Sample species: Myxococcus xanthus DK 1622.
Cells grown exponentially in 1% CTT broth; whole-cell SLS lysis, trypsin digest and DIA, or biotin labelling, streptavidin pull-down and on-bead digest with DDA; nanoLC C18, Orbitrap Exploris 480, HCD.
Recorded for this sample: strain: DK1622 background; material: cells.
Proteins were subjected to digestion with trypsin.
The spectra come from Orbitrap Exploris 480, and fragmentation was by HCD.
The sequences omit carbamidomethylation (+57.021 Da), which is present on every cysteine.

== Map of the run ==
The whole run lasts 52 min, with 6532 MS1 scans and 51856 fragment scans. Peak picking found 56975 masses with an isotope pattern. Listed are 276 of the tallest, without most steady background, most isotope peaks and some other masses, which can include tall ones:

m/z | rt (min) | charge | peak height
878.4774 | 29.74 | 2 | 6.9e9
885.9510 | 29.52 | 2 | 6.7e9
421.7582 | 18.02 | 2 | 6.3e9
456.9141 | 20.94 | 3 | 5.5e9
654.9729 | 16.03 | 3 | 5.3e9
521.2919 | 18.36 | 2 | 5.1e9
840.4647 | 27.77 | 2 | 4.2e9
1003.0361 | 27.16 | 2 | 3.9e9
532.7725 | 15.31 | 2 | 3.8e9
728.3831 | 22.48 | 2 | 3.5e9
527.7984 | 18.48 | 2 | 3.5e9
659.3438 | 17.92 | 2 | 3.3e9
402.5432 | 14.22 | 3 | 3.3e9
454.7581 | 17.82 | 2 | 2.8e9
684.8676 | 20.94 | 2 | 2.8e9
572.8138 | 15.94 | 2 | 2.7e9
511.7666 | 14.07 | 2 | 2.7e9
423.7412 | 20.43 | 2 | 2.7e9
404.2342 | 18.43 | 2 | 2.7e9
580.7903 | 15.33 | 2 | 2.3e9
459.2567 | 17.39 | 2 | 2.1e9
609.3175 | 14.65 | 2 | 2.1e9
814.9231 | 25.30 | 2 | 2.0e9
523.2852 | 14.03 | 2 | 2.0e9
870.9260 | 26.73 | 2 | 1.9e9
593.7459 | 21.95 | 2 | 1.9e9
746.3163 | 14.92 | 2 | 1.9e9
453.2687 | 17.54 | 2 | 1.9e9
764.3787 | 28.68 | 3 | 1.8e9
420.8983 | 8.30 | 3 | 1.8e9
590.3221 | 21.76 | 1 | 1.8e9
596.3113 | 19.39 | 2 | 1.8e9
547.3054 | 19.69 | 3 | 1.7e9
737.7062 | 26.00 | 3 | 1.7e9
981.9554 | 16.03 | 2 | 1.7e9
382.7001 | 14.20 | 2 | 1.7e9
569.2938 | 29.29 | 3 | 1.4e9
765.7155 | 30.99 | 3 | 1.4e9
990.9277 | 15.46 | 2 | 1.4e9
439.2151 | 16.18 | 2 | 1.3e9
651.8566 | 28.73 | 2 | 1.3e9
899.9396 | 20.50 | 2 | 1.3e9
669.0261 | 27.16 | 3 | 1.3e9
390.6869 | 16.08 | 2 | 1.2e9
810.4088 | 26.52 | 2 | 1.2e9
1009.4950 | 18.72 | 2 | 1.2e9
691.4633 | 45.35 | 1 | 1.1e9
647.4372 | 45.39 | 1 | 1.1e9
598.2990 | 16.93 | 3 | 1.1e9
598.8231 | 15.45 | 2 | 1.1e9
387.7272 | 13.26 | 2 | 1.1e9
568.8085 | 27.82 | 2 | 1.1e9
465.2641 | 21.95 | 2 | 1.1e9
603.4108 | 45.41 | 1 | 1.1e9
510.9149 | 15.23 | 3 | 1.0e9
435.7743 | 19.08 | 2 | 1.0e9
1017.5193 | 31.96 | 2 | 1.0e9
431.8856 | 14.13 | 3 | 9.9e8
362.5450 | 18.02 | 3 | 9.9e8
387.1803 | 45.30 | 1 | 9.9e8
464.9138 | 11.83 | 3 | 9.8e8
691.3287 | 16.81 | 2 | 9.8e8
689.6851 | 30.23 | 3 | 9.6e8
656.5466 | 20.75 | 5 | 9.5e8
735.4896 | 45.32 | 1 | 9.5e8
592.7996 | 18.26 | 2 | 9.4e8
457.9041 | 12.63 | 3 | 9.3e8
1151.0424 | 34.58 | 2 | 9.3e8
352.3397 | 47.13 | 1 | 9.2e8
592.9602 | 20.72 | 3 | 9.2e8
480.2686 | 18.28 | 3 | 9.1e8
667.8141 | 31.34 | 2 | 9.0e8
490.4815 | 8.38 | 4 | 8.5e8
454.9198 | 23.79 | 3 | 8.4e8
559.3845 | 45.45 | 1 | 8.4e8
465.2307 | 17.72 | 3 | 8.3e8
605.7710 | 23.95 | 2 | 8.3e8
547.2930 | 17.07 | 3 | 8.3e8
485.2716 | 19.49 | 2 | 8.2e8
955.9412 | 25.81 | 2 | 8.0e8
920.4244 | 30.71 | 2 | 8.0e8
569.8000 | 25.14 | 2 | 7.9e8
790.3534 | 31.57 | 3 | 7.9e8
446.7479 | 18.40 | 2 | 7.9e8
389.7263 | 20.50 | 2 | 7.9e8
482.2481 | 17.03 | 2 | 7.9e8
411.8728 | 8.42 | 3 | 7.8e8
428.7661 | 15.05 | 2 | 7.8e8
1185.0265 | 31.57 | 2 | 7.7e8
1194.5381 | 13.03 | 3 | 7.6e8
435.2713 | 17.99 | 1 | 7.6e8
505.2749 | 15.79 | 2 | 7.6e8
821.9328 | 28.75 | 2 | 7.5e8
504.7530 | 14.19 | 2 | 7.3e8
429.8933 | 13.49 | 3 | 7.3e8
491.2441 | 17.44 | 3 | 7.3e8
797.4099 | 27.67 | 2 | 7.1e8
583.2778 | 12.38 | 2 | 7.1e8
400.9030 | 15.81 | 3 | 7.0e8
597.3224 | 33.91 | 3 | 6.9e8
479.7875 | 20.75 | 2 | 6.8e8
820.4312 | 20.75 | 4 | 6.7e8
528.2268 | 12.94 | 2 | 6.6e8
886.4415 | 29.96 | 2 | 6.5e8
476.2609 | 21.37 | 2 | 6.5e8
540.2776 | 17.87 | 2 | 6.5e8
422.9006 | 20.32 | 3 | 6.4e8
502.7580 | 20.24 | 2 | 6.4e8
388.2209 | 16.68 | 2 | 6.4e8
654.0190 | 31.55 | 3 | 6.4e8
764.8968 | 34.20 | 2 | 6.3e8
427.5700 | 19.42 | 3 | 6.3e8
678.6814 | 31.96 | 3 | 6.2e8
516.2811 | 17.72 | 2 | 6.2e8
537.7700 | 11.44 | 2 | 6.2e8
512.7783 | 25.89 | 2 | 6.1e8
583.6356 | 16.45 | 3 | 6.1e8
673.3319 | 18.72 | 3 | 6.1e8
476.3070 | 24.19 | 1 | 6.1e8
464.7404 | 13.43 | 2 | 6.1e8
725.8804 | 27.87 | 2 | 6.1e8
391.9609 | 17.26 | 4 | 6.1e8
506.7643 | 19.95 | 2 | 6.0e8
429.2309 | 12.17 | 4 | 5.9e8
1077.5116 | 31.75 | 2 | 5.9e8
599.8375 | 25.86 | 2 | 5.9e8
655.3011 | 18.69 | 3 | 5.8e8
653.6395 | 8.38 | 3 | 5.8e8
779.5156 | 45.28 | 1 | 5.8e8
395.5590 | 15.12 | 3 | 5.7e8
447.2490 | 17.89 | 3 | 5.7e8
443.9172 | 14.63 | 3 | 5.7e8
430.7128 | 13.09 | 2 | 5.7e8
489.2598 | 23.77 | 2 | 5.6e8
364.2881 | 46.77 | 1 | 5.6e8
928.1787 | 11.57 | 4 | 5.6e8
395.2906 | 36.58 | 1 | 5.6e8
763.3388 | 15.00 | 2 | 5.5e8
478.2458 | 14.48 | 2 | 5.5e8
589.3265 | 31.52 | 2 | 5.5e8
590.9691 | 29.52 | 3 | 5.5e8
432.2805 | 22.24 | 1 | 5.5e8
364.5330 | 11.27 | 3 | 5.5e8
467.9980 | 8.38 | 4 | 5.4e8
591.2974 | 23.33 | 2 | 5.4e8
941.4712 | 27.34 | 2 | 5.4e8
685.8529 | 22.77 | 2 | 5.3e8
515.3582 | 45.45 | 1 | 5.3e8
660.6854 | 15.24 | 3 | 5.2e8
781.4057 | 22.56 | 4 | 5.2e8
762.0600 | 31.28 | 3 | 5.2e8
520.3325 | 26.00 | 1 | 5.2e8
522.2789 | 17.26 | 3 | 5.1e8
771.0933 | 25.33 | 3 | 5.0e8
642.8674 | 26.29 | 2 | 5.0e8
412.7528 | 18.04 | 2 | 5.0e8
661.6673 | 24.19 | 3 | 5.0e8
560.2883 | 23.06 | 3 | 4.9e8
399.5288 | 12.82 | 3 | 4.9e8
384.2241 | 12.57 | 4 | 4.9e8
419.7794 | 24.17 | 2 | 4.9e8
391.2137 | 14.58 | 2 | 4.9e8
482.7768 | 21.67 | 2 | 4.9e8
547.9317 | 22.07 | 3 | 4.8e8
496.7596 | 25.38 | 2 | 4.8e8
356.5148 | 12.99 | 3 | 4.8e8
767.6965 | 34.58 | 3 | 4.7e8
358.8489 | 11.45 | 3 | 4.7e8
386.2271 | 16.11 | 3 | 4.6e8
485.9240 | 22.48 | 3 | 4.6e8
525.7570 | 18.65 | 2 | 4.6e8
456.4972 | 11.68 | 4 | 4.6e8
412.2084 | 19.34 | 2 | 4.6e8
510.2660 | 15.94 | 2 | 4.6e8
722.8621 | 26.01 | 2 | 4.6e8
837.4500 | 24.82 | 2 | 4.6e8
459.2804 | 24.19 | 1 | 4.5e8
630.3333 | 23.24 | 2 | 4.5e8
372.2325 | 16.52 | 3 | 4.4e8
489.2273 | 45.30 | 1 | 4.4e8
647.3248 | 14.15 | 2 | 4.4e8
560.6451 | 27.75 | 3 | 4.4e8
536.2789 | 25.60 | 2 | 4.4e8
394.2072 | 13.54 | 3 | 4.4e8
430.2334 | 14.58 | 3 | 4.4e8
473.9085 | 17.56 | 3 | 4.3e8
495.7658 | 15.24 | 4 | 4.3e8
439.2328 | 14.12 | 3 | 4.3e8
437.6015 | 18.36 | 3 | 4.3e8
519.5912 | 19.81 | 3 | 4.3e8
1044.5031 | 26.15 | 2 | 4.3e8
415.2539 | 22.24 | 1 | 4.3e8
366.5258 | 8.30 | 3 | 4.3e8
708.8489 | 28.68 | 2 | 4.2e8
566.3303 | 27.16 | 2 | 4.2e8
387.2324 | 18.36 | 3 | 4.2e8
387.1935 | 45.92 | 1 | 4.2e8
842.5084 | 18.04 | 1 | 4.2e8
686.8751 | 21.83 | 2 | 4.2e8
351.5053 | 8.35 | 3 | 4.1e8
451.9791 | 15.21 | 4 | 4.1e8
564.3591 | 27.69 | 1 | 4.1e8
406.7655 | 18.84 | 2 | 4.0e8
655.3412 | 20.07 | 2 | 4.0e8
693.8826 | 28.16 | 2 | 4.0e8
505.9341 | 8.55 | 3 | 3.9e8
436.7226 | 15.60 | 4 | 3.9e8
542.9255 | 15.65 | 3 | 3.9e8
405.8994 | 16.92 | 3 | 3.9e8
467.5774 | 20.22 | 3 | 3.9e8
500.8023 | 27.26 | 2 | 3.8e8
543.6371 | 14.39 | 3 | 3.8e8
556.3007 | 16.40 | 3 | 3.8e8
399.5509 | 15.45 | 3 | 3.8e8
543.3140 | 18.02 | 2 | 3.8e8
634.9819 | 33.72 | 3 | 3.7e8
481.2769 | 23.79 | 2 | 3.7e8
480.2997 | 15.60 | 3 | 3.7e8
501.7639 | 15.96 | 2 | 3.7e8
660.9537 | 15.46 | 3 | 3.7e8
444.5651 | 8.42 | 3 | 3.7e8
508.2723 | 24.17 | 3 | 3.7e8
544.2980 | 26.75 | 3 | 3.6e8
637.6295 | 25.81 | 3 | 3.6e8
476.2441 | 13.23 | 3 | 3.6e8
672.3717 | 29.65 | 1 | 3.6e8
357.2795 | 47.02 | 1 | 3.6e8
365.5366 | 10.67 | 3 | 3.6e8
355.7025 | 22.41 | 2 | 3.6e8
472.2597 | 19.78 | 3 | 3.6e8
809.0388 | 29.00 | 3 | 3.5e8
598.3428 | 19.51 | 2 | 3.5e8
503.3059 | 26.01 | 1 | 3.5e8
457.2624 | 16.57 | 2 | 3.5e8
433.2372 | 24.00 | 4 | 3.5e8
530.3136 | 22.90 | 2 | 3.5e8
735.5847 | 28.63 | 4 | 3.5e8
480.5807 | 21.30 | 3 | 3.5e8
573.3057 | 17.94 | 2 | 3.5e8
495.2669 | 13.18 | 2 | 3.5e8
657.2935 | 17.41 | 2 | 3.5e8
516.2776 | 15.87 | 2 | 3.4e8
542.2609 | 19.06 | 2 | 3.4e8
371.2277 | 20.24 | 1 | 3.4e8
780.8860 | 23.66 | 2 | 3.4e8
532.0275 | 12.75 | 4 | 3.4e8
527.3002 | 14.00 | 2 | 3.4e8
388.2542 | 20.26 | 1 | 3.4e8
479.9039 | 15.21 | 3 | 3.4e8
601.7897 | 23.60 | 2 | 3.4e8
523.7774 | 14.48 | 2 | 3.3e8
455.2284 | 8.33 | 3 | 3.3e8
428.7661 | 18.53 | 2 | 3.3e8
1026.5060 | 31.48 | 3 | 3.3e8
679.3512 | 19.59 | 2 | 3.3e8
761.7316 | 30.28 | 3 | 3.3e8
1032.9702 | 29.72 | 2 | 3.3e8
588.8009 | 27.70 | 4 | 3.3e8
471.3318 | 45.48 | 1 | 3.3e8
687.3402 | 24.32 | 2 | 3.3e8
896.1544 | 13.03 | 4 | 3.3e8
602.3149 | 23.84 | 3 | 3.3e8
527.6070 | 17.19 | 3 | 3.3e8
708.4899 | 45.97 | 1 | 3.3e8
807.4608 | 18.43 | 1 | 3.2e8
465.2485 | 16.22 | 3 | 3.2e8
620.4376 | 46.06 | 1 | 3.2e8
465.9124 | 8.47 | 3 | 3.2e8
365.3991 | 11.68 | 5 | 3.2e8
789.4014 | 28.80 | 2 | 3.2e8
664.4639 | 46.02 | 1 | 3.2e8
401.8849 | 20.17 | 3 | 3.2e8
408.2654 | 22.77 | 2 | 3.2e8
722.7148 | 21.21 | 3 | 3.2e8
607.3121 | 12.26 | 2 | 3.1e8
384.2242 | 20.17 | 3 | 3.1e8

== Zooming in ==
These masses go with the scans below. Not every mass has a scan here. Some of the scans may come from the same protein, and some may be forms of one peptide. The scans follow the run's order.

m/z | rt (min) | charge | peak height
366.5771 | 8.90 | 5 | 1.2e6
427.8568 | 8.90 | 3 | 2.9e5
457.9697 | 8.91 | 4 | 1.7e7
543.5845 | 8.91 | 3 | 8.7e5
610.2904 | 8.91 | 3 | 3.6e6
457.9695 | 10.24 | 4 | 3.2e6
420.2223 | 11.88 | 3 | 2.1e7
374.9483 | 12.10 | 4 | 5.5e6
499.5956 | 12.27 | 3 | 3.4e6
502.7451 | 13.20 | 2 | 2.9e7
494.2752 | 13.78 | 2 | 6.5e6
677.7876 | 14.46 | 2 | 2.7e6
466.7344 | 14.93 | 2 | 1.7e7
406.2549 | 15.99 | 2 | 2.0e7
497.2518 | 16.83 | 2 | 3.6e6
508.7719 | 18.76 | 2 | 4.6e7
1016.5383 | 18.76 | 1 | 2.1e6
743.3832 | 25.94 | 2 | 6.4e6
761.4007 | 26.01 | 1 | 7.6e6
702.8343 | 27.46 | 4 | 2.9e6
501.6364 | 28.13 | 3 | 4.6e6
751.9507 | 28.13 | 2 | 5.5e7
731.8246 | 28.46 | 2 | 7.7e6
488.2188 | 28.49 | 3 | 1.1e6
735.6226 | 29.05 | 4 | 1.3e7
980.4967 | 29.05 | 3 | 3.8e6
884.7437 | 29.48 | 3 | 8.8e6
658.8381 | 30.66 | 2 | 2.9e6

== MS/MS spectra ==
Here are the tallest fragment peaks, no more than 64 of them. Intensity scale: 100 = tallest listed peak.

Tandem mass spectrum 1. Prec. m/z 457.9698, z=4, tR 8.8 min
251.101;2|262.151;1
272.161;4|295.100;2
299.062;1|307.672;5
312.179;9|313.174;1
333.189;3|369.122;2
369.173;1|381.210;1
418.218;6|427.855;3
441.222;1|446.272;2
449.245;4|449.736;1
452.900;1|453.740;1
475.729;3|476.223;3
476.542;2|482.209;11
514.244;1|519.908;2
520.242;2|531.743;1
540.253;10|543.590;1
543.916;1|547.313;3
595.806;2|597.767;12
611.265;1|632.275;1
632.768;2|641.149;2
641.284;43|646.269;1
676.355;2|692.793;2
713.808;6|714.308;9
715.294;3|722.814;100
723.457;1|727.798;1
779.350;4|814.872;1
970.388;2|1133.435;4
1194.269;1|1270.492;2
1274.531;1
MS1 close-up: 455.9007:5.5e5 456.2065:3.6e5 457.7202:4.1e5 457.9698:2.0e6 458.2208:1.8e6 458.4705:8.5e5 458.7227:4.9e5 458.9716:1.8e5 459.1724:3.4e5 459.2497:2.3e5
What it could be:
- TVAIYSDEDRTHEHR, almost certain
Ions assigned: 251.101 -> YS internal | 272.161 -> b3 | 312.179 -> y2 | 418.218 -> y6²⁺ | 427.855 -> y10³⁺ | 441.222 -> y3 | 475.729 -> y7²⁺ | 482.209 -> y11³⁺ | 519.908 -> y12³⁺ | 520.242 -> y12³⁺ 13C | 531.743 -> y8-NH3²⁺ | 540.253 -> y8²⁺ | 543.590 -> y13³⁺ | 597.767 -> y9²⁺ | 632.275 -> y10-H2O²⁺ | 632.768 -> y10-NH3²⁺ | 641.284 -> y10²⁺ | 713.808 -> y11-H2O²⁺ | 714.308 -> y11-NH3²⁺ | 722.814 -> y11²⁺ | 779.350 -> y12²⁺ | 814.872 -> y13²⁺

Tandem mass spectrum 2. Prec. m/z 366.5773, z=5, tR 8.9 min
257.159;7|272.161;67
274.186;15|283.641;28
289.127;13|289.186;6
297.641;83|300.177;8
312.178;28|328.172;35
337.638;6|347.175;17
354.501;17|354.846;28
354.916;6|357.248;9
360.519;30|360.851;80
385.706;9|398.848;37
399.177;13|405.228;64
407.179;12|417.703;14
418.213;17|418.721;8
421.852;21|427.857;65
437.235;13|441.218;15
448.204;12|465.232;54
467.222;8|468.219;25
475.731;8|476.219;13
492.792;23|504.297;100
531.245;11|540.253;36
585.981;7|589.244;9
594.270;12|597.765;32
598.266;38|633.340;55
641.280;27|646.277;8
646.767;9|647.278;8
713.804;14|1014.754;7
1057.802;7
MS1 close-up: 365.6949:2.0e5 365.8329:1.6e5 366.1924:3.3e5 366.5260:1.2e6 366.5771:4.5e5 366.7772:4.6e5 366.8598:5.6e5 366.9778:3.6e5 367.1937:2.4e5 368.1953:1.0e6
Same neutral mass as scan 1, at another charge and at about the same time. The peaks in common include scan 1's y2, y3, y6²⁺, y7²⁺, y8²⁺, y9²⁺, y10²⁺ and y10³⁺.
What it could be:
- TVAIYSDEDRTHEHR, almost certain
Ions assigned: 272.161 -> b3 | 312.178 -> y2 | 398.848 -> y9³⁺ | 418.213 -> y6²⁺ | 427.857 -> y10³⁺ | 441.218 -> y3 | 467.222 -> y7-NH3²⁺ | 475.731 -> y7²⁺ | 531.245 -> y8-H2O²⁺ | 540.253 -> y8²⁺ | 589.244 -> y9-NH3²⁺ | 597.765 -> y9²⁺ | 598.266 -> y9²⁺ 13C | 641.280 -> y10²⁺ | 713.804 -> y11-H2O²⁺
Likely co-fragmented peptide: RGNHEVMVR, charge 3, m/z 366.53; its peaks: 274.186 -> y2 | 328.172 -> b3 | 405.228 -> y3 | 465.232 -> b4 | 504.297 -> y4 | 594.270 -> b5 | 633.340 -> y5

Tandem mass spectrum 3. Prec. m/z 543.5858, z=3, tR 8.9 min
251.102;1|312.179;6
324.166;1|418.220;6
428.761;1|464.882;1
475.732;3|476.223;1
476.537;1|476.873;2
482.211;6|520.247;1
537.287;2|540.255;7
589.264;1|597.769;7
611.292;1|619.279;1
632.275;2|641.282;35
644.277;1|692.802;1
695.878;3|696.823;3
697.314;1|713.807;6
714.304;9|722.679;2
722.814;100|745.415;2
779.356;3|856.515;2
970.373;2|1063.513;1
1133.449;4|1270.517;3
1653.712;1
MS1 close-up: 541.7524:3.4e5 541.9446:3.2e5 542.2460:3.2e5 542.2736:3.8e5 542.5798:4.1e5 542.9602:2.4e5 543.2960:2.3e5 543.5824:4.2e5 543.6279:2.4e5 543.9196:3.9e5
Relative to scan 1, the neutral mass is about 200.11 Da lighter. The two peak together, so the shorter may have broken off the longer in the ion source. The peaks in common include scan 1's y6²⁺, y7²⁺, y8²⁺, y9²⁺, y10²⁺, y11²⁺, y11³⁺ and y12²⁺.
What it could be:
- AIYSDEDRTHEHR, almost certain
Ions assigned: 251.102 -> YS internal | 312.179 -> y2 | 418.220 -> y6²⁺ | 475.732 -> y7²⁺ | 482.211 -> y11³⁺ | 540.255 -> y8²⁺ | 597.769 -> y9²⁺ | 632.275 -> y10-H2O²⁺ | 641.282 -> y10²⁺ | 713.807 -> y11-H2O²⁺ | 714.304 -> y11-NH3²⁺ | 722.814 -> y11²⁺ | 779.356 -> y12²⁺

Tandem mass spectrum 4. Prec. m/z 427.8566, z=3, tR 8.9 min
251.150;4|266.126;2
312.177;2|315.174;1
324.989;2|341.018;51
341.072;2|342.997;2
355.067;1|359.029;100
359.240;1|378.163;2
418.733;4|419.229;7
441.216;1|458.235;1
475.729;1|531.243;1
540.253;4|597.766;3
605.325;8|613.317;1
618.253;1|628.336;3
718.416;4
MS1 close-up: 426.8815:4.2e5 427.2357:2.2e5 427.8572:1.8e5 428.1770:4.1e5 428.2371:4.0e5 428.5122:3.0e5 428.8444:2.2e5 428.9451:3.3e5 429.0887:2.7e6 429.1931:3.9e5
Against scan 3, this peptide measures about 347.19 Da lighter. The two peak together, so the shorter may have broken off the longer in the ion source. The peaks in common include that scan's y2, y7²⁺, y8²⁺ and y9²⁺.
What it could be:
- SDEDRTHEHR, highly likely
Ions assigned: 312.177 -> y2 | 441.216 -> y3 | 475.729 -> y7²⁺ | 531.243 -> y8-H2O²⁺ | 540.253 -> y8²⁺ | 597.766 -> y9²⁺

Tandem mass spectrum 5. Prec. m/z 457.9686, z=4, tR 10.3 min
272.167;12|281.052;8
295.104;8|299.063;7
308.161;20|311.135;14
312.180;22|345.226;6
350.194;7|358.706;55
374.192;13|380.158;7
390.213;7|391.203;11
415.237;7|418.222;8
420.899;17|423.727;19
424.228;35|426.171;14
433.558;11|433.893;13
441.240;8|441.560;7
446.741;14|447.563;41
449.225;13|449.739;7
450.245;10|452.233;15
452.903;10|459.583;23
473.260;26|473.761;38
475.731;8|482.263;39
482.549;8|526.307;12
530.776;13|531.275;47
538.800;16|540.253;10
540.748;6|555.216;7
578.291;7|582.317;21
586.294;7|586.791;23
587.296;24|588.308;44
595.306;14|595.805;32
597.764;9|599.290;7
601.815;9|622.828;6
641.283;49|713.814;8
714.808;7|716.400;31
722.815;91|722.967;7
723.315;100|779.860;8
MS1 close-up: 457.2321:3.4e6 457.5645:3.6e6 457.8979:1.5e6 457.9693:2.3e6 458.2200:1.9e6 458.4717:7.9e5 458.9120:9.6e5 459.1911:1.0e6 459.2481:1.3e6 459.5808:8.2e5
Same precursor as scan 1. Shared peaks include scan 1's y2, y6²⁺, y7²⁺, y8²⁺, y9²⁺, y10²⁺ and y11²⁺.
What it could be:
- TVAIYSDEDRTHEHR, almost certain
Ions assigned: 312.180 -> y2 | 418.222 -> y6²⁺ | 475.731 -> y7²⁺ | 540.253 -> y8²⁺ | 578.291 -> y4 | 597.764 -> y9²⁺ | 641.283 -> y10²⁺ | 713.814 -> y11-H2O²⁺ | 722.815 -> y11²⁺ | 723.315 -> y11²⁺ 13C

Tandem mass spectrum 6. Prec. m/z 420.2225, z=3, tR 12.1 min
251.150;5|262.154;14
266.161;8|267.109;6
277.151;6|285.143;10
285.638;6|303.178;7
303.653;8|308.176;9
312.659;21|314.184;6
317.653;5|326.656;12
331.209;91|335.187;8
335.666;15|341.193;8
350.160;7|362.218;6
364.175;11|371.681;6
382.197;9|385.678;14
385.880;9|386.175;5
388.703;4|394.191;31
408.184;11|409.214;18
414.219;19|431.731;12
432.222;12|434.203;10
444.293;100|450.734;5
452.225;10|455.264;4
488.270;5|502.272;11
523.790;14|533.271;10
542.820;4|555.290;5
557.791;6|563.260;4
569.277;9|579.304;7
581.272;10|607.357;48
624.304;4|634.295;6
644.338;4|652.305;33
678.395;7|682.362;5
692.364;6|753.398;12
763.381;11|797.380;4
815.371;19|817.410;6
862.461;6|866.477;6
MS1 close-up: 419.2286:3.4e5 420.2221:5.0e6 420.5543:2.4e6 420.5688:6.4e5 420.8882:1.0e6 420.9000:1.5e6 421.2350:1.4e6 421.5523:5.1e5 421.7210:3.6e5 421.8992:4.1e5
What it could be:
- HKADEAYLVGR, almost certain
Ions assigned: 266.161 -> b2 | 314.184 -> y3-NH3 | 317.653 -> b6-H2O²⁺ | 326.656 -> b6²⁺ | 331.209 -> y3 | 408.184 -> b7²⁺ | 414.219 -> p-H2O³⁺ | 444.293 -> y4 | 452.225 -> b4 | 563.260 -> b5-H2O | 581.272 -> b5 | 607.357 -> y5 | 634.295 -> b6-H2O | 652.305 -> b6 | 678.395 -> y6 | 815.371 -> b7

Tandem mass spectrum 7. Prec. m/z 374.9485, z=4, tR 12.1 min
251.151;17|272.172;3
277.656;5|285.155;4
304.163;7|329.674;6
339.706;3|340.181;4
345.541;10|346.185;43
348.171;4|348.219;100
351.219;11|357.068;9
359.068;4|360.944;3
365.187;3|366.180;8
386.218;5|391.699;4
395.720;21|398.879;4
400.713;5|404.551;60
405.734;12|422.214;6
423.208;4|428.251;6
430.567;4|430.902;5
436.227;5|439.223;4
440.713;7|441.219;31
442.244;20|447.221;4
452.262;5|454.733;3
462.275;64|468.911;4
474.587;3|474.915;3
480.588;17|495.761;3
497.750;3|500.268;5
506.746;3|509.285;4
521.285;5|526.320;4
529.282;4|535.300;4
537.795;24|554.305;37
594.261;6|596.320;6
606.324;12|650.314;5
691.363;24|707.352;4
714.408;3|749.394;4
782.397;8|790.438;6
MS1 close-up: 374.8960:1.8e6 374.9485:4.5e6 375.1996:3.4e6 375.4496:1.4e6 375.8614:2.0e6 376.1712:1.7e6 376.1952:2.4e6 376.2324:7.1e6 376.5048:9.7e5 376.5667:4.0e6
What it could be:
- GDLHGNIVHLHER, almost certain
Ions assigned: 251.151 -> LH internal | 277.656 -> y4²⁺ | 285.155 -> GNI internal | 304.163 -> y2 | 346.185 -> y5²⁺ | 366.180 -> DLH internal | 395.720 -> y6²⁺ | 404.551 -> y10³⁺ | 422.214 -> LHGN internal | 423.208 -> y3-H2O | 441.219 -> y3 | 442.244 -> y11³⁺ | 452.262 -> y7²⁺ | 480.588 -> y12³⁺ | 509.285 -> y8²⁺ | 529.282 -> y9-NH3²⁺ | 537.795 -> y9²⁺ | 554.305 -> y4 | 594.261 -> b6 | 606.324 -> y10²⁺ | 691.363 -> y5 | 707.352 -> b7 | 790.438 -> y6

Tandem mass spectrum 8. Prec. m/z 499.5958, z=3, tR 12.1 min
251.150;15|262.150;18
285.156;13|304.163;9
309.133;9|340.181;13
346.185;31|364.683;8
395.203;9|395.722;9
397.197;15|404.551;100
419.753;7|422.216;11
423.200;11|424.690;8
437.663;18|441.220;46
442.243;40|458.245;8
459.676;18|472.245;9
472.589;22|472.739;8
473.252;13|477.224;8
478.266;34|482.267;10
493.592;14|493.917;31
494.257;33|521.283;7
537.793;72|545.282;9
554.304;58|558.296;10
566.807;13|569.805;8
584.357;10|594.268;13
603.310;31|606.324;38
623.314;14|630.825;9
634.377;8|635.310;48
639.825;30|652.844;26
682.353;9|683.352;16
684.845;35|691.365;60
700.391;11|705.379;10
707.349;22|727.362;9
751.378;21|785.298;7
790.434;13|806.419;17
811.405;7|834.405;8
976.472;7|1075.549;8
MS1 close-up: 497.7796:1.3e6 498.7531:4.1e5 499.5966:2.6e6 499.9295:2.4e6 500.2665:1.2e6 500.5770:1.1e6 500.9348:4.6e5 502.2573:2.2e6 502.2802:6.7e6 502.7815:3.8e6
Same neutral mass as scan 7, at another charge and at about the same time. Recurring here: scan 7's y4, y5, y5²⁺, y6, y6²⁺, y9²⁺, y10²⁺ and y10³⁺.
What it could be:
- GDLHGNIVHLHER, almost certain
Ions assigned: 285.156 -> GNI internal | 304.163 -> y2 | 309.133 -> HGN internal | 346.185 -> y5²⁺ | 395.203 -> b8-NH3²⁺ | 395.722 -> y6²⁺ | 404.551 -> y10³⁺ | 422.216 -> LHGN internal | 423.200 -> b4 | 441.220 -> y3 | 472.245 -> b9²⁺ | 493.592 -> p-H2O³⁺ | 493.917 -> p-NH3³⁺ | 537.793 -> y9²⁺ | 554.304 -> y4 | 594.268 -> b6 | 606.324 -> y10²⁺ | 691.365 -> y5 | 707.349 -> b7 | 790.434 -> y6 | 806.419 -> b8

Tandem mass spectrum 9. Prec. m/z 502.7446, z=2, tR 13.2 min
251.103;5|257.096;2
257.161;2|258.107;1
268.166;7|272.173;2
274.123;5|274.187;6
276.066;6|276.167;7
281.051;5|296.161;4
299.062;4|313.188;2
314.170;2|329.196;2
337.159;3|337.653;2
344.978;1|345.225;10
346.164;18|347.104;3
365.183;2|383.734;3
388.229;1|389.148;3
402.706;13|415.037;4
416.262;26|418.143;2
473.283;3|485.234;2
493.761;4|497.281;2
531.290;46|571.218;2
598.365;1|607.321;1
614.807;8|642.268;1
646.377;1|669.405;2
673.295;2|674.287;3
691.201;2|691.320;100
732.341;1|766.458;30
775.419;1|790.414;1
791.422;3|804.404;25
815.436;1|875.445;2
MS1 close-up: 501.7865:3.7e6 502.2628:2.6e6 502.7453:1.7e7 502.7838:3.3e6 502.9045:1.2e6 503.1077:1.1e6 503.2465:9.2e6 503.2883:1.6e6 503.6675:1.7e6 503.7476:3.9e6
What it could be:
- EAICDAAVR, almost certain
Ions assigned: 257.161 -> y2-NH3 | 258.107 -> DAA internal | 274.123 -> IC internal | 274.187 -> y2 | 276.066 -> CD internal | 296.161 -> b3-H2O | 314.170 -> b3 | 337.159 -> y6-H2O²⁺ | 337.653 -> y6-NH3²⁺ | 345.225 -> y3 | 346.164 -> y6²⁺ | 347.104 -> CDA internal | 389.148 -> ICD internal | 402.706 -> y7²⁺ | 416.262 -> y4 | 531.290 -> y5 | 571.218 -> b5-H2O | 674.287 -> y6-NH3 | 691.320 -> y6 | 804.404 -> y7 | 875.445 -> y8

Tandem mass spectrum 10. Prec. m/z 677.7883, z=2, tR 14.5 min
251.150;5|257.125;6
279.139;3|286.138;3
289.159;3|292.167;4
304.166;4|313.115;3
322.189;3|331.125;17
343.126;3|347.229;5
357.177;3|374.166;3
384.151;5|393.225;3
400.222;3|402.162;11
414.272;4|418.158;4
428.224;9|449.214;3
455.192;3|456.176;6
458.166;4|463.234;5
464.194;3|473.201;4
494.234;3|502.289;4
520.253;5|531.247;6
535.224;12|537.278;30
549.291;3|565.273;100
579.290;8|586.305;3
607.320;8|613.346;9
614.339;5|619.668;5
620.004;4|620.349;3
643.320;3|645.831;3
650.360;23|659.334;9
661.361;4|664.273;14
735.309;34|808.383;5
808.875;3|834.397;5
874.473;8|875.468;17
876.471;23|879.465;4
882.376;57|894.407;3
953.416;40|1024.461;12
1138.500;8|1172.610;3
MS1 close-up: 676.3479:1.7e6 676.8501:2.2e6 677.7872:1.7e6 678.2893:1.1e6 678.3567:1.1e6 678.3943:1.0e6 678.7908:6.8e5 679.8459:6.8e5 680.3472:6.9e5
What it could be:
- SENAAFAEACER, almost certain
Ions assigned: 257.125 -> NAA internal | 304.166 -> y2 | 313.115 -> b3-H2O | 331.125 -> b3 | 374.166 -> a4 | 384.151 -> b4-H2O | 402.162 -> b4 | 455.192 -> b5-H2O | 456.176 -> b5-NH3 | 464.194 -> y3 | 473.201 -> b5 | 535.224 -> y4 | 664.273 -> y5 | 735.309 -> y6 | 882.376 -> y7 | 953.416 -> y8 | 1024.461 -> y9 | 1138.500 -> y10

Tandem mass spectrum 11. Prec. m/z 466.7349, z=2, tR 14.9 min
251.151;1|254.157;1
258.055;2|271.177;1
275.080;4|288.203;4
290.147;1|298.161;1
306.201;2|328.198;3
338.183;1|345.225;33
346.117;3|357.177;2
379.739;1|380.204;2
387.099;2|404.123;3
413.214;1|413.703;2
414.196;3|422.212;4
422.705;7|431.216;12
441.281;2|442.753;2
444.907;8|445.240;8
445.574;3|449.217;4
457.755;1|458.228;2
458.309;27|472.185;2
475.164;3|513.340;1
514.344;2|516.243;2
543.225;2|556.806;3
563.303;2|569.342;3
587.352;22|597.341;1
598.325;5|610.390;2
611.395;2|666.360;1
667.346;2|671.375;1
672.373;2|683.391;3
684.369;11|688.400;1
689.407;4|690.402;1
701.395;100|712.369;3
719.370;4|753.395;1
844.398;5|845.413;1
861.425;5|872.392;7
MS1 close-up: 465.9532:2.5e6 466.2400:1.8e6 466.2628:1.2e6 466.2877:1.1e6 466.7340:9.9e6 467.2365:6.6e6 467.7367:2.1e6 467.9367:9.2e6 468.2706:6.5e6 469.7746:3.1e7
What it could be:
- ACNELGIR, almost certain
Ions assigned: 271.177 -> y2-NH3 | 275.080 -> CN internal | 288.203 -> y2 | 328.198 -> y3-NH3 | 345.225 -> y3 | 346.117 -> b3 | 357.177 -> NEL internal | 404.123 -> CNE internal | 414.196 -> NELG internal | 422.212 -> y7-H2O²⁺ | 422.705 -> y7-NH3²⁺ | 431.216 -> y7²⁺ | 441.281 -> y4-NH3 | 458.309 -> y4 | 475.164 -> b4 | 569.342 -> y5-H2O | 587.352 -> y5 | 683.391 -> y6-H2O | 684.369 -> y6-NH3 | 701.395 -> y6 | 844.398 -> y7-NH3 | 861.425 -> y7

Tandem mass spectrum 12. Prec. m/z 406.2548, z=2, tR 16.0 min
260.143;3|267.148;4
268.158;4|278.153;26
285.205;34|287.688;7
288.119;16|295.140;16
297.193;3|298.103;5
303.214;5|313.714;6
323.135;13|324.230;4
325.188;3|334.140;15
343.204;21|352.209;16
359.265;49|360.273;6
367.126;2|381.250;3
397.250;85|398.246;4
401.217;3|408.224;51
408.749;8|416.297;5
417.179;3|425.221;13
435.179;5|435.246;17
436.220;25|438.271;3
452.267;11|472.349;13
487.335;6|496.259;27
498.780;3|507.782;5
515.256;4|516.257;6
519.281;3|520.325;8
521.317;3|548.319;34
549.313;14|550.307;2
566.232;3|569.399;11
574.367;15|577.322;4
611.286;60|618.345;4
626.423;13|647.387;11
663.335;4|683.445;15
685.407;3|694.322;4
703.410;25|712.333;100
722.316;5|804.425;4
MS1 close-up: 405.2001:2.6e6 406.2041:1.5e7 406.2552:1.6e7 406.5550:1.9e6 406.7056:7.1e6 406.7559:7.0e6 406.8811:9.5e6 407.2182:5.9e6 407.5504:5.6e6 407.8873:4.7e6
What it could be:
- QGGPILVK, almost certain
Ions assigned: 285.205 -> y5²⁺ | 313.714 -> y6²⁺ | 323.135 -> b4-NH3 | 324.230 -> PIL internal | 325.188 -> GGPI internal | 359.265 -> y3 | 381.250 -> GPIL internal | 397.250 -> p-H2O²⁺ | 436.220 -> b5-NH3 | 472.349 -> y4 | 548.319 -> b6-H2O | 569.399 -> y5 | 626.423 -> y6 | 647.387 -> b7-H2O | 683.445 -> y7
Likely co-fragmented peptide: VTDAFMK, charge 2, m/z 406.20; its peaks: 278.153 -> y2 | 425.221 -> y3 | 496.259 -> y4 | 611.286 -> y5 | 712.333 -> y6

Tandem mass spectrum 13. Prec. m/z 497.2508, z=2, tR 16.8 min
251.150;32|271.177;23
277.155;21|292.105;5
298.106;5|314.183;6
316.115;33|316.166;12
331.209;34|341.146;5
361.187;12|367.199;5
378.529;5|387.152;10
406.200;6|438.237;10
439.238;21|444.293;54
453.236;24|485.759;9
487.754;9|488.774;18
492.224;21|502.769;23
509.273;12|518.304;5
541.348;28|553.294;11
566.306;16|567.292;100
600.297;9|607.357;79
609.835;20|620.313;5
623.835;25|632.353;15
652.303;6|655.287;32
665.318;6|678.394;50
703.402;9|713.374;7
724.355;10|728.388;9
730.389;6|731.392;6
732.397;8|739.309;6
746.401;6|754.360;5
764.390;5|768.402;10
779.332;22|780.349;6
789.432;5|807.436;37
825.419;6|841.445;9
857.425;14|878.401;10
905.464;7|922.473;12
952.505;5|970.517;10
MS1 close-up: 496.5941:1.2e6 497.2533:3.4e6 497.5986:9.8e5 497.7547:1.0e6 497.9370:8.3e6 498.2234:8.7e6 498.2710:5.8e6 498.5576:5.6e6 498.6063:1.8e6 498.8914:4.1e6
Against scan 6, this peptide measures about 265.16 Da lighter. Recurring here: that scan's y3, y4, y5 and y6. Shifted by that mass: scan 6's b5 to 316.115 (b3 here), b6 to 387.152 (b4 here).
What it could be:
- ADEAYLVGR, highly likely
Ions assigned: 298.106 -> b3-H2O | 314.183 -> y3-NH3 | 316.115 -> b3 | 331.209 -> y3 | 387.152 -> b4 | 444.293 -> y4 | 607.357 -> y5 | 678.394 -> y6 | 789.432 -> y7-H2O | 807.436 -> y7 | 922.473 -> y8
Likely co-fragmented peptide: MKDGGYSVYMEGR, charge 3, m/z 498.22; its peaks: 492.224 -> y4 | 655.287 -> y5 | 739.309 -> b7 | 754.360 -> y6

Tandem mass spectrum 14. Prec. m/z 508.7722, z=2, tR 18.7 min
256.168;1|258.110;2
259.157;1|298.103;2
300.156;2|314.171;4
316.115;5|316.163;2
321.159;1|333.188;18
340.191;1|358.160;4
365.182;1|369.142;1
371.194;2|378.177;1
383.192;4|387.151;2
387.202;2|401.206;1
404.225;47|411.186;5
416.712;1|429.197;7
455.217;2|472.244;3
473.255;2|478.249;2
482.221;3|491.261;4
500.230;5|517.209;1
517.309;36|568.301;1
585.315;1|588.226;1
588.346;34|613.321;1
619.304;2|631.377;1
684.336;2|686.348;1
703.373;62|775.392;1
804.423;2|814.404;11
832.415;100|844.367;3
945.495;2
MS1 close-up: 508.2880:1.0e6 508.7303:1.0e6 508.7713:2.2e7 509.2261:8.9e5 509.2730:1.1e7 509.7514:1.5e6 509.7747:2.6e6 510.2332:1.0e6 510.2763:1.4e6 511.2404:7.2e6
What it could be:
- ALEDALASAR, almost certain
Ions assigned: 259.157 -> y5²⁺ | 298.103 -> EDA-H2O internal | 300.156 -> DAL internal | 314.171 -> b3 | 316.115 -> EDA internal | 316.163 -> y3-NH3 | 333.188 -> y3 | 358.160 -> LED internal | 371.194 -> DALA internal | 387.202 -> y4-NH3 | 401.206 -> a4 | 404.225 -> y4 | 411.186 -> b4-H2O | 416.712 -> y8²⁺ | 429.197 -> b4 | 473.255 -> y9²⁺ | 482.221 -> b5-H2O | 500.230 -> b5 | 517.309 -> y5 | 588.346 -> y6 | 613.321 -> b6 | 686.348 -> y7-NH3 | 703.373 -> y7 | 814.404 -> y8-H2O | 832.415 -> y8 | 945.495 -> y9

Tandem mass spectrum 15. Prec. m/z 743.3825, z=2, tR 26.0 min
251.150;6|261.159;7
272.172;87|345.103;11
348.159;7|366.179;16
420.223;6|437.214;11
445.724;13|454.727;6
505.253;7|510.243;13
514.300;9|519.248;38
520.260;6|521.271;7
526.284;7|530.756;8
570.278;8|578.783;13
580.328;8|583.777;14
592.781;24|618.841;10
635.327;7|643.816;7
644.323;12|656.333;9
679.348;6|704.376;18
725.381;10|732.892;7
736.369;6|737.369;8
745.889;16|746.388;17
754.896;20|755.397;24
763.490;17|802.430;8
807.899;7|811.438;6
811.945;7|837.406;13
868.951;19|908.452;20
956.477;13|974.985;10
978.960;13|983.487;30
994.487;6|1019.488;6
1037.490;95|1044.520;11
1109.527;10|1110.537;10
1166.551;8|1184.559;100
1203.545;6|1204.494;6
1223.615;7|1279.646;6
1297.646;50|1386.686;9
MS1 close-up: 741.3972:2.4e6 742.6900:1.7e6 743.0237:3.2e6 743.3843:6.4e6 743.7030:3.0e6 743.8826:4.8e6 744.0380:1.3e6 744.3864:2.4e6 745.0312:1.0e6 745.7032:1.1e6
What it could be:
- KAGYTSAGTAEFLVA, almost certain
Ions assigned: 261.159 -> FL internal | 420.223 -> b4 | 445.724 -> b10-H2O²⁺ | 454.727 -> b10²⁺ | 510.243 -> b11-H2O²⁺ | 519.248 -> b11²⁺ | 521.271 -> b5 | 583.777 -> b12-H2O²⁺ | 592.781 -> b12²⁺ | 679.348 -> b7 | 736.369 -> b8 | 837.406 -> b9 | 908.452 -> b10 | 1019.488 -> b11-H2O | 1037.490 -> b11 | 1166.551 -> b12-H2O | 1184.559 -> b12 | 1279.646 -> b13-H2O | 1297.646 -> b13

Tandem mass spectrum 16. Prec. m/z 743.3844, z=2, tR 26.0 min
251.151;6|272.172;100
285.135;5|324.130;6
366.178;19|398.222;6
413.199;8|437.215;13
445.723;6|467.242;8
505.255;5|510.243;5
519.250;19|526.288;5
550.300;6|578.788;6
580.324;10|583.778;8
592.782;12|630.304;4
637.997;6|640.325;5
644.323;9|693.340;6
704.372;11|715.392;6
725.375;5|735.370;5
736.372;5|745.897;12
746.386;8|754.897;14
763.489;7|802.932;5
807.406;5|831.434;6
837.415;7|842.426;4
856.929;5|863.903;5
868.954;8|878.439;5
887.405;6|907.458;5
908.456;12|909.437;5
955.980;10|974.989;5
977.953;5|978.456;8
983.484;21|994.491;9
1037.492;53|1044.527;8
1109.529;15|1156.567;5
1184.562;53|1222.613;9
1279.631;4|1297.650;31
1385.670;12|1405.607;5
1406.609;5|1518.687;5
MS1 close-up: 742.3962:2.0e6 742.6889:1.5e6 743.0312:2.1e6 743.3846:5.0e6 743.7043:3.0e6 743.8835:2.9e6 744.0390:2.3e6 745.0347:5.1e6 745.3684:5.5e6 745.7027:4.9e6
Same precursor as scan 15 and at about the same time. Shared peaks include that scan's b8, b9, b10, b11, b11²⁺, b12, b12²⁺ and b13.
What it could be:
- KAGYTSAGTAEFLVA, more likely than not
Ions assigned: 445.723 -> b10-H2O²⁺ | 510.243 -> b11-H2O²⁺ | 519.250 -> b11²⁺ | 583.778 -> b12-H2O²⁺ | 592.782 -> b12²⁺ | 640.325 -> b13-H2O²⁺ | 736.372 -> b8 | 837.415 -> b9 | 908.456 -> b10 | 1037.492 -> b11 | 1156.567 -> a12 | 1184.562 -> b12 | 1279.631 -> b13-H2O | 1297.650 -> b13

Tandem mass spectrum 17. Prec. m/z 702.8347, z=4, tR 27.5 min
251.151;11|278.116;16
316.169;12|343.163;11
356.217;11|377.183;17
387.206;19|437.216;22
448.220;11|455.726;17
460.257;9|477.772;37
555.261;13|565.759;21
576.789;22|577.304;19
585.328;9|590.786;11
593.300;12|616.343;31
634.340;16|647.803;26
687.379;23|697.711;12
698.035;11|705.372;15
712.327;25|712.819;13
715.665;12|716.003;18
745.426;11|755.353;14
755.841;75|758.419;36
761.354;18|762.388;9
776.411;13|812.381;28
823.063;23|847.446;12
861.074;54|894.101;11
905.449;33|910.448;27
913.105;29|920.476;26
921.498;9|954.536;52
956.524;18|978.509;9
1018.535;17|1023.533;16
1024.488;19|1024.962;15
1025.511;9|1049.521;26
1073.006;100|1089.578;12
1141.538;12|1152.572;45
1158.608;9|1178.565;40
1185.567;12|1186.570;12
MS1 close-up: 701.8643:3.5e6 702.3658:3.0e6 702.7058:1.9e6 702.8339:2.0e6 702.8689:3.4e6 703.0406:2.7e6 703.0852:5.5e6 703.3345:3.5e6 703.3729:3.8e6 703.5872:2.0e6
What it could be:
- AGVDAIHPGYGFLSENAAFAEACERR, almost certain
Ions assigned: 278.116 -> GYG internal | 343.163 -> b4 | 437.216 -> DAIH internal | 460.257 -> y3 | 555.261 -> y9²⁺ | 590.786 -> y10²⁺ | 593.300 -> b12²⁺ | 647.803 -> y11²⁺ | 712.327 -> y12²⁺ | 715.665 -> y19³⁺ | 716.003 -> y19³⁺ 13C | 755.841 -> y13²⁺ | 761.354 -> y20³⁺ | 812.381 -> y14²⁺ | 861.074 -> y23³⁺ | 894.101 -> y24³⁺ | 913.105 -> y25³⁺ | 1024.488 -> y18²⁺ | 1073.006 -> y19²⁺ | 1141.538 -> y20²⁺ | 1185.567 -> b12 | 1186.570 -> b12 13C

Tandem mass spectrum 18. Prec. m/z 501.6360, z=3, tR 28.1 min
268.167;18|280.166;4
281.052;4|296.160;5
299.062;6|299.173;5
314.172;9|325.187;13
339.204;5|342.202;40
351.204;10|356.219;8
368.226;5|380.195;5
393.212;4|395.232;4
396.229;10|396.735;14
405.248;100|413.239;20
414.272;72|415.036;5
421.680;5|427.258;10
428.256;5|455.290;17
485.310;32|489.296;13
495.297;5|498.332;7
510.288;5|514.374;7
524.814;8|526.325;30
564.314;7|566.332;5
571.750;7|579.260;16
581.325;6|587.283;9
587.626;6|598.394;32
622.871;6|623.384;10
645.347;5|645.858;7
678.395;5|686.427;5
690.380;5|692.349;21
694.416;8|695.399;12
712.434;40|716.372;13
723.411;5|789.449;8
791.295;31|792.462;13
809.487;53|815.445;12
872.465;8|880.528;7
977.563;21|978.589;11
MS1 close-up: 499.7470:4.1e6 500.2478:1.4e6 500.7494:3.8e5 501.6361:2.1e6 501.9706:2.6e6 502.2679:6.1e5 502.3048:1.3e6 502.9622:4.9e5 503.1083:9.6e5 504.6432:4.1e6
What it could be:
- VIEIAPAPNLAPAVK, almost certain
Ions assigned: 268.167 -> PAV internal | 296.160 -> EIA-H2O internal | 299.173 -> NLA internal | 314.172 -> EIA internal | 325.187 -> PNL internal | 339.204 -> APAV internal | 342.202 -> b3 | 356.219 -> IEI internal | 380.195 -> PAPN internal | 396.735 -> y8-NH3²⁺ | 405.248 -> y8²⁺ | 414.272 -> y4 | 427.258 -> IEIA internal | 455.290 -> b4 | 485.310 -> y5 | 489.296 -> y10²⁺ | 498.332 -> a5 | 524.814 -> y11²⁺ | 526.325 -> b5 | 564.314 -> PAPNLA internal | 598.394 -> y6 | 623.384 -> b6 | 694.416 -> b7 | 695.399 -> y7-NH3 | 712.434 -> y7 | 792.462 -> y8-NH3 | 809.487 -> y8 | 880.528 -> y9 | 977.563 -> y10

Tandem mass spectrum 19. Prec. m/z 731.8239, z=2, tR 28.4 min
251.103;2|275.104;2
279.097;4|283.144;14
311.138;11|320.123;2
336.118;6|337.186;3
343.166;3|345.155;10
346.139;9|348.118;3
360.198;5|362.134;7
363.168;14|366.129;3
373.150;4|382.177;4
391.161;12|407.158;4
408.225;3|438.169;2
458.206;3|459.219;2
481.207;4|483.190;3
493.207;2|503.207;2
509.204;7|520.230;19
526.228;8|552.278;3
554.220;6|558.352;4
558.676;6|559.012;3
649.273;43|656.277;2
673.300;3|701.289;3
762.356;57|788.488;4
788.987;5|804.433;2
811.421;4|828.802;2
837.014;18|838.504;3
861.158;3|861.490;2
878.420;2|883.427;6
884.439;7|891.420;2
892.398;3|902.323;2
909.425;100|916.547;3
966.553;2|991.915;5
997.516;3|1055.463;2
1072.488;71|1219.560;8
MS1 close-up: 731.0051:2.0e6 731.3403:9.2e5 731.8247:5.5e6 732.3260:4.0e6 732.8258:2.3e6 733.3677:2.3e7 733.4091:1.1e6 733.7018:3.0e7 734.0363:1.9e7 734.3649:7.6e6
What it could be:
- GDAFYFIECNAR, almost certain
Ions assigned: 283.144 -> FY-CO internal | 311.138 -> FY internal | 360.198 -> y3 | 363.168 -> a4 | 373.150 -> b4-H2O | 382.177 -> AFY internal | 391.161 -> b4 | 458.206 -> FYF internal | 503.207 -> y4-NH3 | 520.230 -> y4 | 526.228 -> a5 | 554.220 -> b5 | 649.273 -> y5 | 673.300 -> a6 | 701.289 -> b6 | 762.356 -> y6 | 891.420 -> y7-H2O | 892.398 -> y7-NH3 | 909.425 -> y7 | 1055.463 -> y8-NH3 | 1072.488 -> y8 | 1219.560 -> y9

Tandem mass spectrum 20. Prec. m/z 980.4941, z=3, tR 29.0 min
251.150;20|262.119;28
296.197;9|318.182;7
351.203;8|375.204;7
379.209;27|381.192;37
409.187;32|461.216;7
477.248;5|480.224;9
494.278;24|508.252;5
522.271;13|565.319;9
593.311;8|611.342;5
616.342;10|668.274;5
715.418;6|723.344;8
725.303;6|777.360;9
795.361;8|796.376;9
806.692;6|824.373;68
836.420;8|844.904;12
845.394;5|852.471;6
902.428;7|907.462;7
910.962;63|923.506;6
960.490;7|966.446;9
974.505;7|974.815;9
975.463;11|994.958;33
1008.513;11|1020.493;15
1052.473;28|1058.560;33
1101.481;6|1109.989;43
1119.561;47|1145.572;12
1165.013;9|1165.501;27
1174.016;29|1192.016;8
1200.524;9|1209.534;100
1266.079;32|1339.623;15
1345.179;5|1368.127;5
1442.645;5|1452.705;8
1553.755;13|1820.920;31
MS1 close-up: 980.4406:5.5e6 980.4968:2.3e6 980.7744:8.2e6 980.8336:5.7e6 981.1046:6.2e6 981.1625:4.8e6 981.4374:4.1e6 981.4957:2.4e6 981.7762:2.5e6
What it could be:
- HLADACGVPVVPGITLEGDDAHVLEQAR, almost certain
Ions assigned: 251.150 -> b2 | 296.197 -> VPV internal | 461.216 -> b9²⁺ | 508.252 -> b5 | 611.342 -> PGITLE internal | 616.342 -> y5 | 725.303 -> b7 | 796.376 -> a8 | 824.373 -> b8 | 852.471 -> y7 | 910.962 -> y17²⁺ | 923.506 -> y8 | 960.490 -> y18²⁺ | 974.815 -> p-NH3³⁺ | 1020.493 -> b10 | 1058.560 -> y20²⁺ | 1119.561 -> b11 | 1339.623 -> y12 | 1345.179 -> y26²⁺ | 1452.705 -> y13 | 1553.755 -> y14 | 1820.920 -> y17
Likely co-fragmented peptide: GFGFIAQDDGGADVFCHHTAIQTDGFR, charge 3, m/z 980.44; its peaks: 262.119 -> b3 | 379.209 -> y3 | 409.187 -> b4 | 522.271 -> b5 | 593.311 -> b6 | 723.344 -> y6 | 907.462 -> y8 | 1008.513 -> y9 | 1145.572 -> y10

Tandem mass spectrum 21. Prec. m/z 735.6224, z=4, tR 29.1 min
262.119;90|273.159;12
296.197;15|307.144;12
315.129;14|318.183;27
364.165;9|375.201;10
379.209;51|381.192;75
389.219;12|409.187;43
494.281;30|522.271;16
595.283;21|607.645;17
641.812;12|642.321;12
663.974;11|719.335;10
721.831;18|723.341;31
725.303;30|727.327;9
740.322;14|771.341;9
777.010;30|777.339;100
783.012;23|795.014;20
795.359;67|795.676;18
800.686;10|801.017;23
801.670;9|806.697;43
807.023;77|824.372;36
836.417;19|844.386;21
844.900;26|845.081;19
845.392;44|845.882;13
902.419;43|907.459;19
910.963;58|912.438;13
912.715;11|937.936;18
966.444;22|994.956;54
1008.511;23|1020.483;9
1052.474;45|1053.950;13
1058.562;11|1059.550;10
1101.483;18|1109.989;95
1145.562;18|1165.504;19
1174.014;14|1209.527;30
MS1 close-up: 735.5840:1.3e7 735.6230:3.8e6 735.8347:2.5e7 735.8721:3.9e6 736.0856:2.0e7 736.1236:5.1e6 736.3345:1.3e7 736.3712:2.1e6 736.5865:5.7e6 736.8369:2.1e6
Same neutral mass as scan 20, in a different charge state and at about the same time. The peaks in common include scan 20's b7, b8, b10, y17²⁺ and y20²⁺.
What it could be:
- HLADACGVPVVPGITLEGDDAHVLEQAR, about even
Ions assigned: 607.645 -> y17³⁺ | 725.303 -> b7 | 824.372 -> b8 | 910.963 -> y17²⁺ | 1020.483 -> b10 | 1058.562 -> y20²⁺
Likely co-fragmented peptide: GFGFIAQDDGGADVFCHHTAIQTDGFR, charge 4, m/z 735.58; its peaks: 262.119 -> b3 | 379.209 -> y3 | 409.187 -> b4 | 522.271 -> b5 | 595.283 -> y5 | 723.341 -> y6 | 907.459 -> y8 | 1008.511 -> y9

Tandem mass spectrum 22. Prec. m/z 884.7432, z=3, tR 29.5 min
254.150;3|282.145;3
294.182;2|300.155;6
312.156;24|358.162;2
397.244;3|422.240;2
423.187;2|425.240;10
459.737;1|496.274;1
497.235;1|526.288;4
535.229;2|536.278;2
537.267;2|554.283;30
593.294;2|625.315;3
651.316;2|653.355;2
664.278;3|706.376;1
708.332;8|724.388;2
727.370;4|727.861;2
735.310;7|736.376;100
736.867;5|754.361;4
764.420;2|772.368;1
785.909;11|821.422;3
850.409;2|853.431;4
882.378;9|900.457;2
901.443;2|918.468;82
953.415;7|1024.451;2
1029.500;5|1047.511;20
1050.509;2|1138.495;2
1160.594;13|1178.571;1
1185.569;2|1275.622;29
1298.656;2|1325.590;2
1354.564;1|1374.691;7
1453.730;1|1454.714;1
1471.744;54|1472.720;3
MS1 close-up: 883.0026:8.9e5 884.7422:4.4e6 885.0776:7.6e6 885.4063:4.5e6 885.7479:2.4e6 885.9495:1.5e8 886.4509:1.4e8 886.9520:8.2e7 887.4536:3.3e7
Against scan 10, this peptide measures about 1297.65 Da heavier. Shared peaks include that scan's y4, y5, y6, y7, y8, y9 and y10.
What it could be:
- AGVDAIHPGYGFLSENAAFAEACER, highly likely
Ions assigned: 535.229 -> y4 | 593.294 -> b12²⁺ | 664.278 -> y5 | 735.310 -> y6 | 850.409 -> b17²⁺ | 882.378 -> y7 | 953.415 -> y8 | 1024.451 -> y9 | 1138.495 -> y10 | 1185.569 -> b12 | 1298.656 -> b13 | 1354.564 -> y12

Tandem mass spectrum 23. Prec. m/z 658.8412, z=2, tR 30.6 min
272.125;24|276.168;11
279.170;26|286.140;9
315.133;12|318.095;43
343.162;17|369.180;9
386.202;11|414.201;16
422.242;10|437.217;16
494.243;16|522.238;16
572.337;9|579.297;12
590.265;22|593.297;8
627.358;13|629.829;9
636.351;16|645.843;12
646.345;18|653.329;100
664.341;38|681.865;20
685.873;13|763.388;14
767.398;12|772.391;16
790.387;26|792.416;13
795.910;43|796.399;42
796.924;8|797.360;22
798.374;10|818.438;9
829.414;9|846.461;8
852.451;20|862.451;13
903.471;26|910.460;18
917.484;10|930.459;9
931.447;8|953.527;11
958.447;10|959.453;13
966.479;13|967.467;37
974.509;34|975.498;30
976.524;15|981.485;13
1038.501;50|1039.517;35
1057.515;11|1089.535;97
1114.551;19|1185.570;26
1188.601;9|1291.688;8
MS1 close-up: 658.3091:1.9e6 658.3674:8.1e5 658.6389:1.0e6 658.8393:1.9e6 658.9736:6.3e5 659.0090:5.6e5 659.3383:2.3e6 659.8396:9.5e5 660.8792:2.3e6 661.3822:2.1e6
What it could be:
- AGVDAIHPGYGFL, highly likely
Ions assigned: 272.125 -> GVD internal | 279.170 -> y2 | 286.140 -> VDA internal | 343.162 -> b4 | 386.202 -> a5 | 414.201 -> b5 | 437.217 -> DAIH internal | 522.238 -> PGYGF internal | 636.351 -> a7 | 653.329 -> y6 | 664.341 -> b7 | 790.387 -> y7 | 903.471 -> y8 | 974.509 -> y9 | 981.485 -> b10 | 1038.501 -> b11 | 1089.535 -> y10 | 1185.570 -> b12 | 1188.601 -> y11

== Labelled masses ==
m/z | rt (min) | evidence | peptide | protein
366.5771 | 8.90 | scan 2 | TVAIYSDEDRTHEHR | pyc
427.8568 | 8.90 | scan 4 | SDEDRTHEHR | pyc
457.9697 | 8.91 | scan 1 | TVAIYSDEDRTHEHR | pyc
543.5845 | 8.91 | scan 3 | AIYSDEDRTHEHR | pyc
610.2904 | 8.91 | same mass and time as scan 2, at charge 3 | TVAIYSDEDRTHEHR | pyc
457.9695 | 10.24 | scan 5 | TVAIYSDEDRTHEHR | pyc
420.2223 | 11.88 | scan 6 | HKADEAYLVGR | pyc
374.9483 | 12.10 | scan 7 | GDLHGNIVHLHER | pyc
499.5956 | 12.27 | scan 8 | GDLHGNIVHLHER | pyc
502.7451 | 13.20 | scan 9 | EAICDAAVR | pyc
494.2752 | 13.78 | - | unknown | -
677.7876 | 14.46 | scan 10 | SENAAFAEACER | pyc
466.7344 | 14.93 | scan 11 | ACNELGIR | pyc
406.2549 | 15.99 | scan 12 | QGGPILVK | pyc
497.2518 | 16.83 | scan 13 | ADEAYLVGR | pyc
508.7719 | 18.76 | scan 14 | ALEDALASAR | pyc
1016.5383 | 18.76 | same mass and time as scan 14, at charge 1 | ALEDALASAR | pyc
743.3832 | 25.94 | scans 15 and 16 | KAGYTSAGTAEFLVA | pyc
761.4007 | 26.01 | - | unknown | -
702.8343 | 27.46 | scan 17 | AGVDAIHPGYGFLSENAAFAEACERR | pyc
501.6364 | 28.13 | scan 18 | VIEIAPAPNLAPAVK | pyc
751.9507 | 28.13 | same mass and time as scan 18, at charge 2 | VIEIAPAPNLAPAVK | pyc
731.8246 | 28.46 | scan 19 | GDAFYFIECNAR | pyc
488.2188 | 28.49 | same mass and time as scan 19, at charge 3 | GDAFYFIECNAR | pyc
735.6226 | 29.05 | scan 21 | HLADACGVPVVPGITLEGDDAHVLEQAR (uncertain) | pyc, if the peptide is right
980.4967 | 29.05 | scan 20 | HLADACGVPVVPGITLEGDDAHVLEQAR | pyc
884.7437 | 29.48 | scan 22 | AGVDAIHPGYGFLSENAAFAEACER | pyc
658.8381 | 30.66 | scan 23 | AGVDAIHPGYGFL | pyc

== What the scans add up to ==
- Scans 1, 2, 3, 4, 5, 6, 7, 8, 9, 10, 11, 12, 13, 14, 15, 17, 18, 19, 20, 22 and 23: 18 peptides of Pyruvate carboxylase (pyc, Q1D5L2). These scans cover residues 24-57, 78-103, 126-153, 159-166, 184-193, 223-235, 246-269 and 273-299 of its 1164 residues. Scans 16 and 21 may belong here too.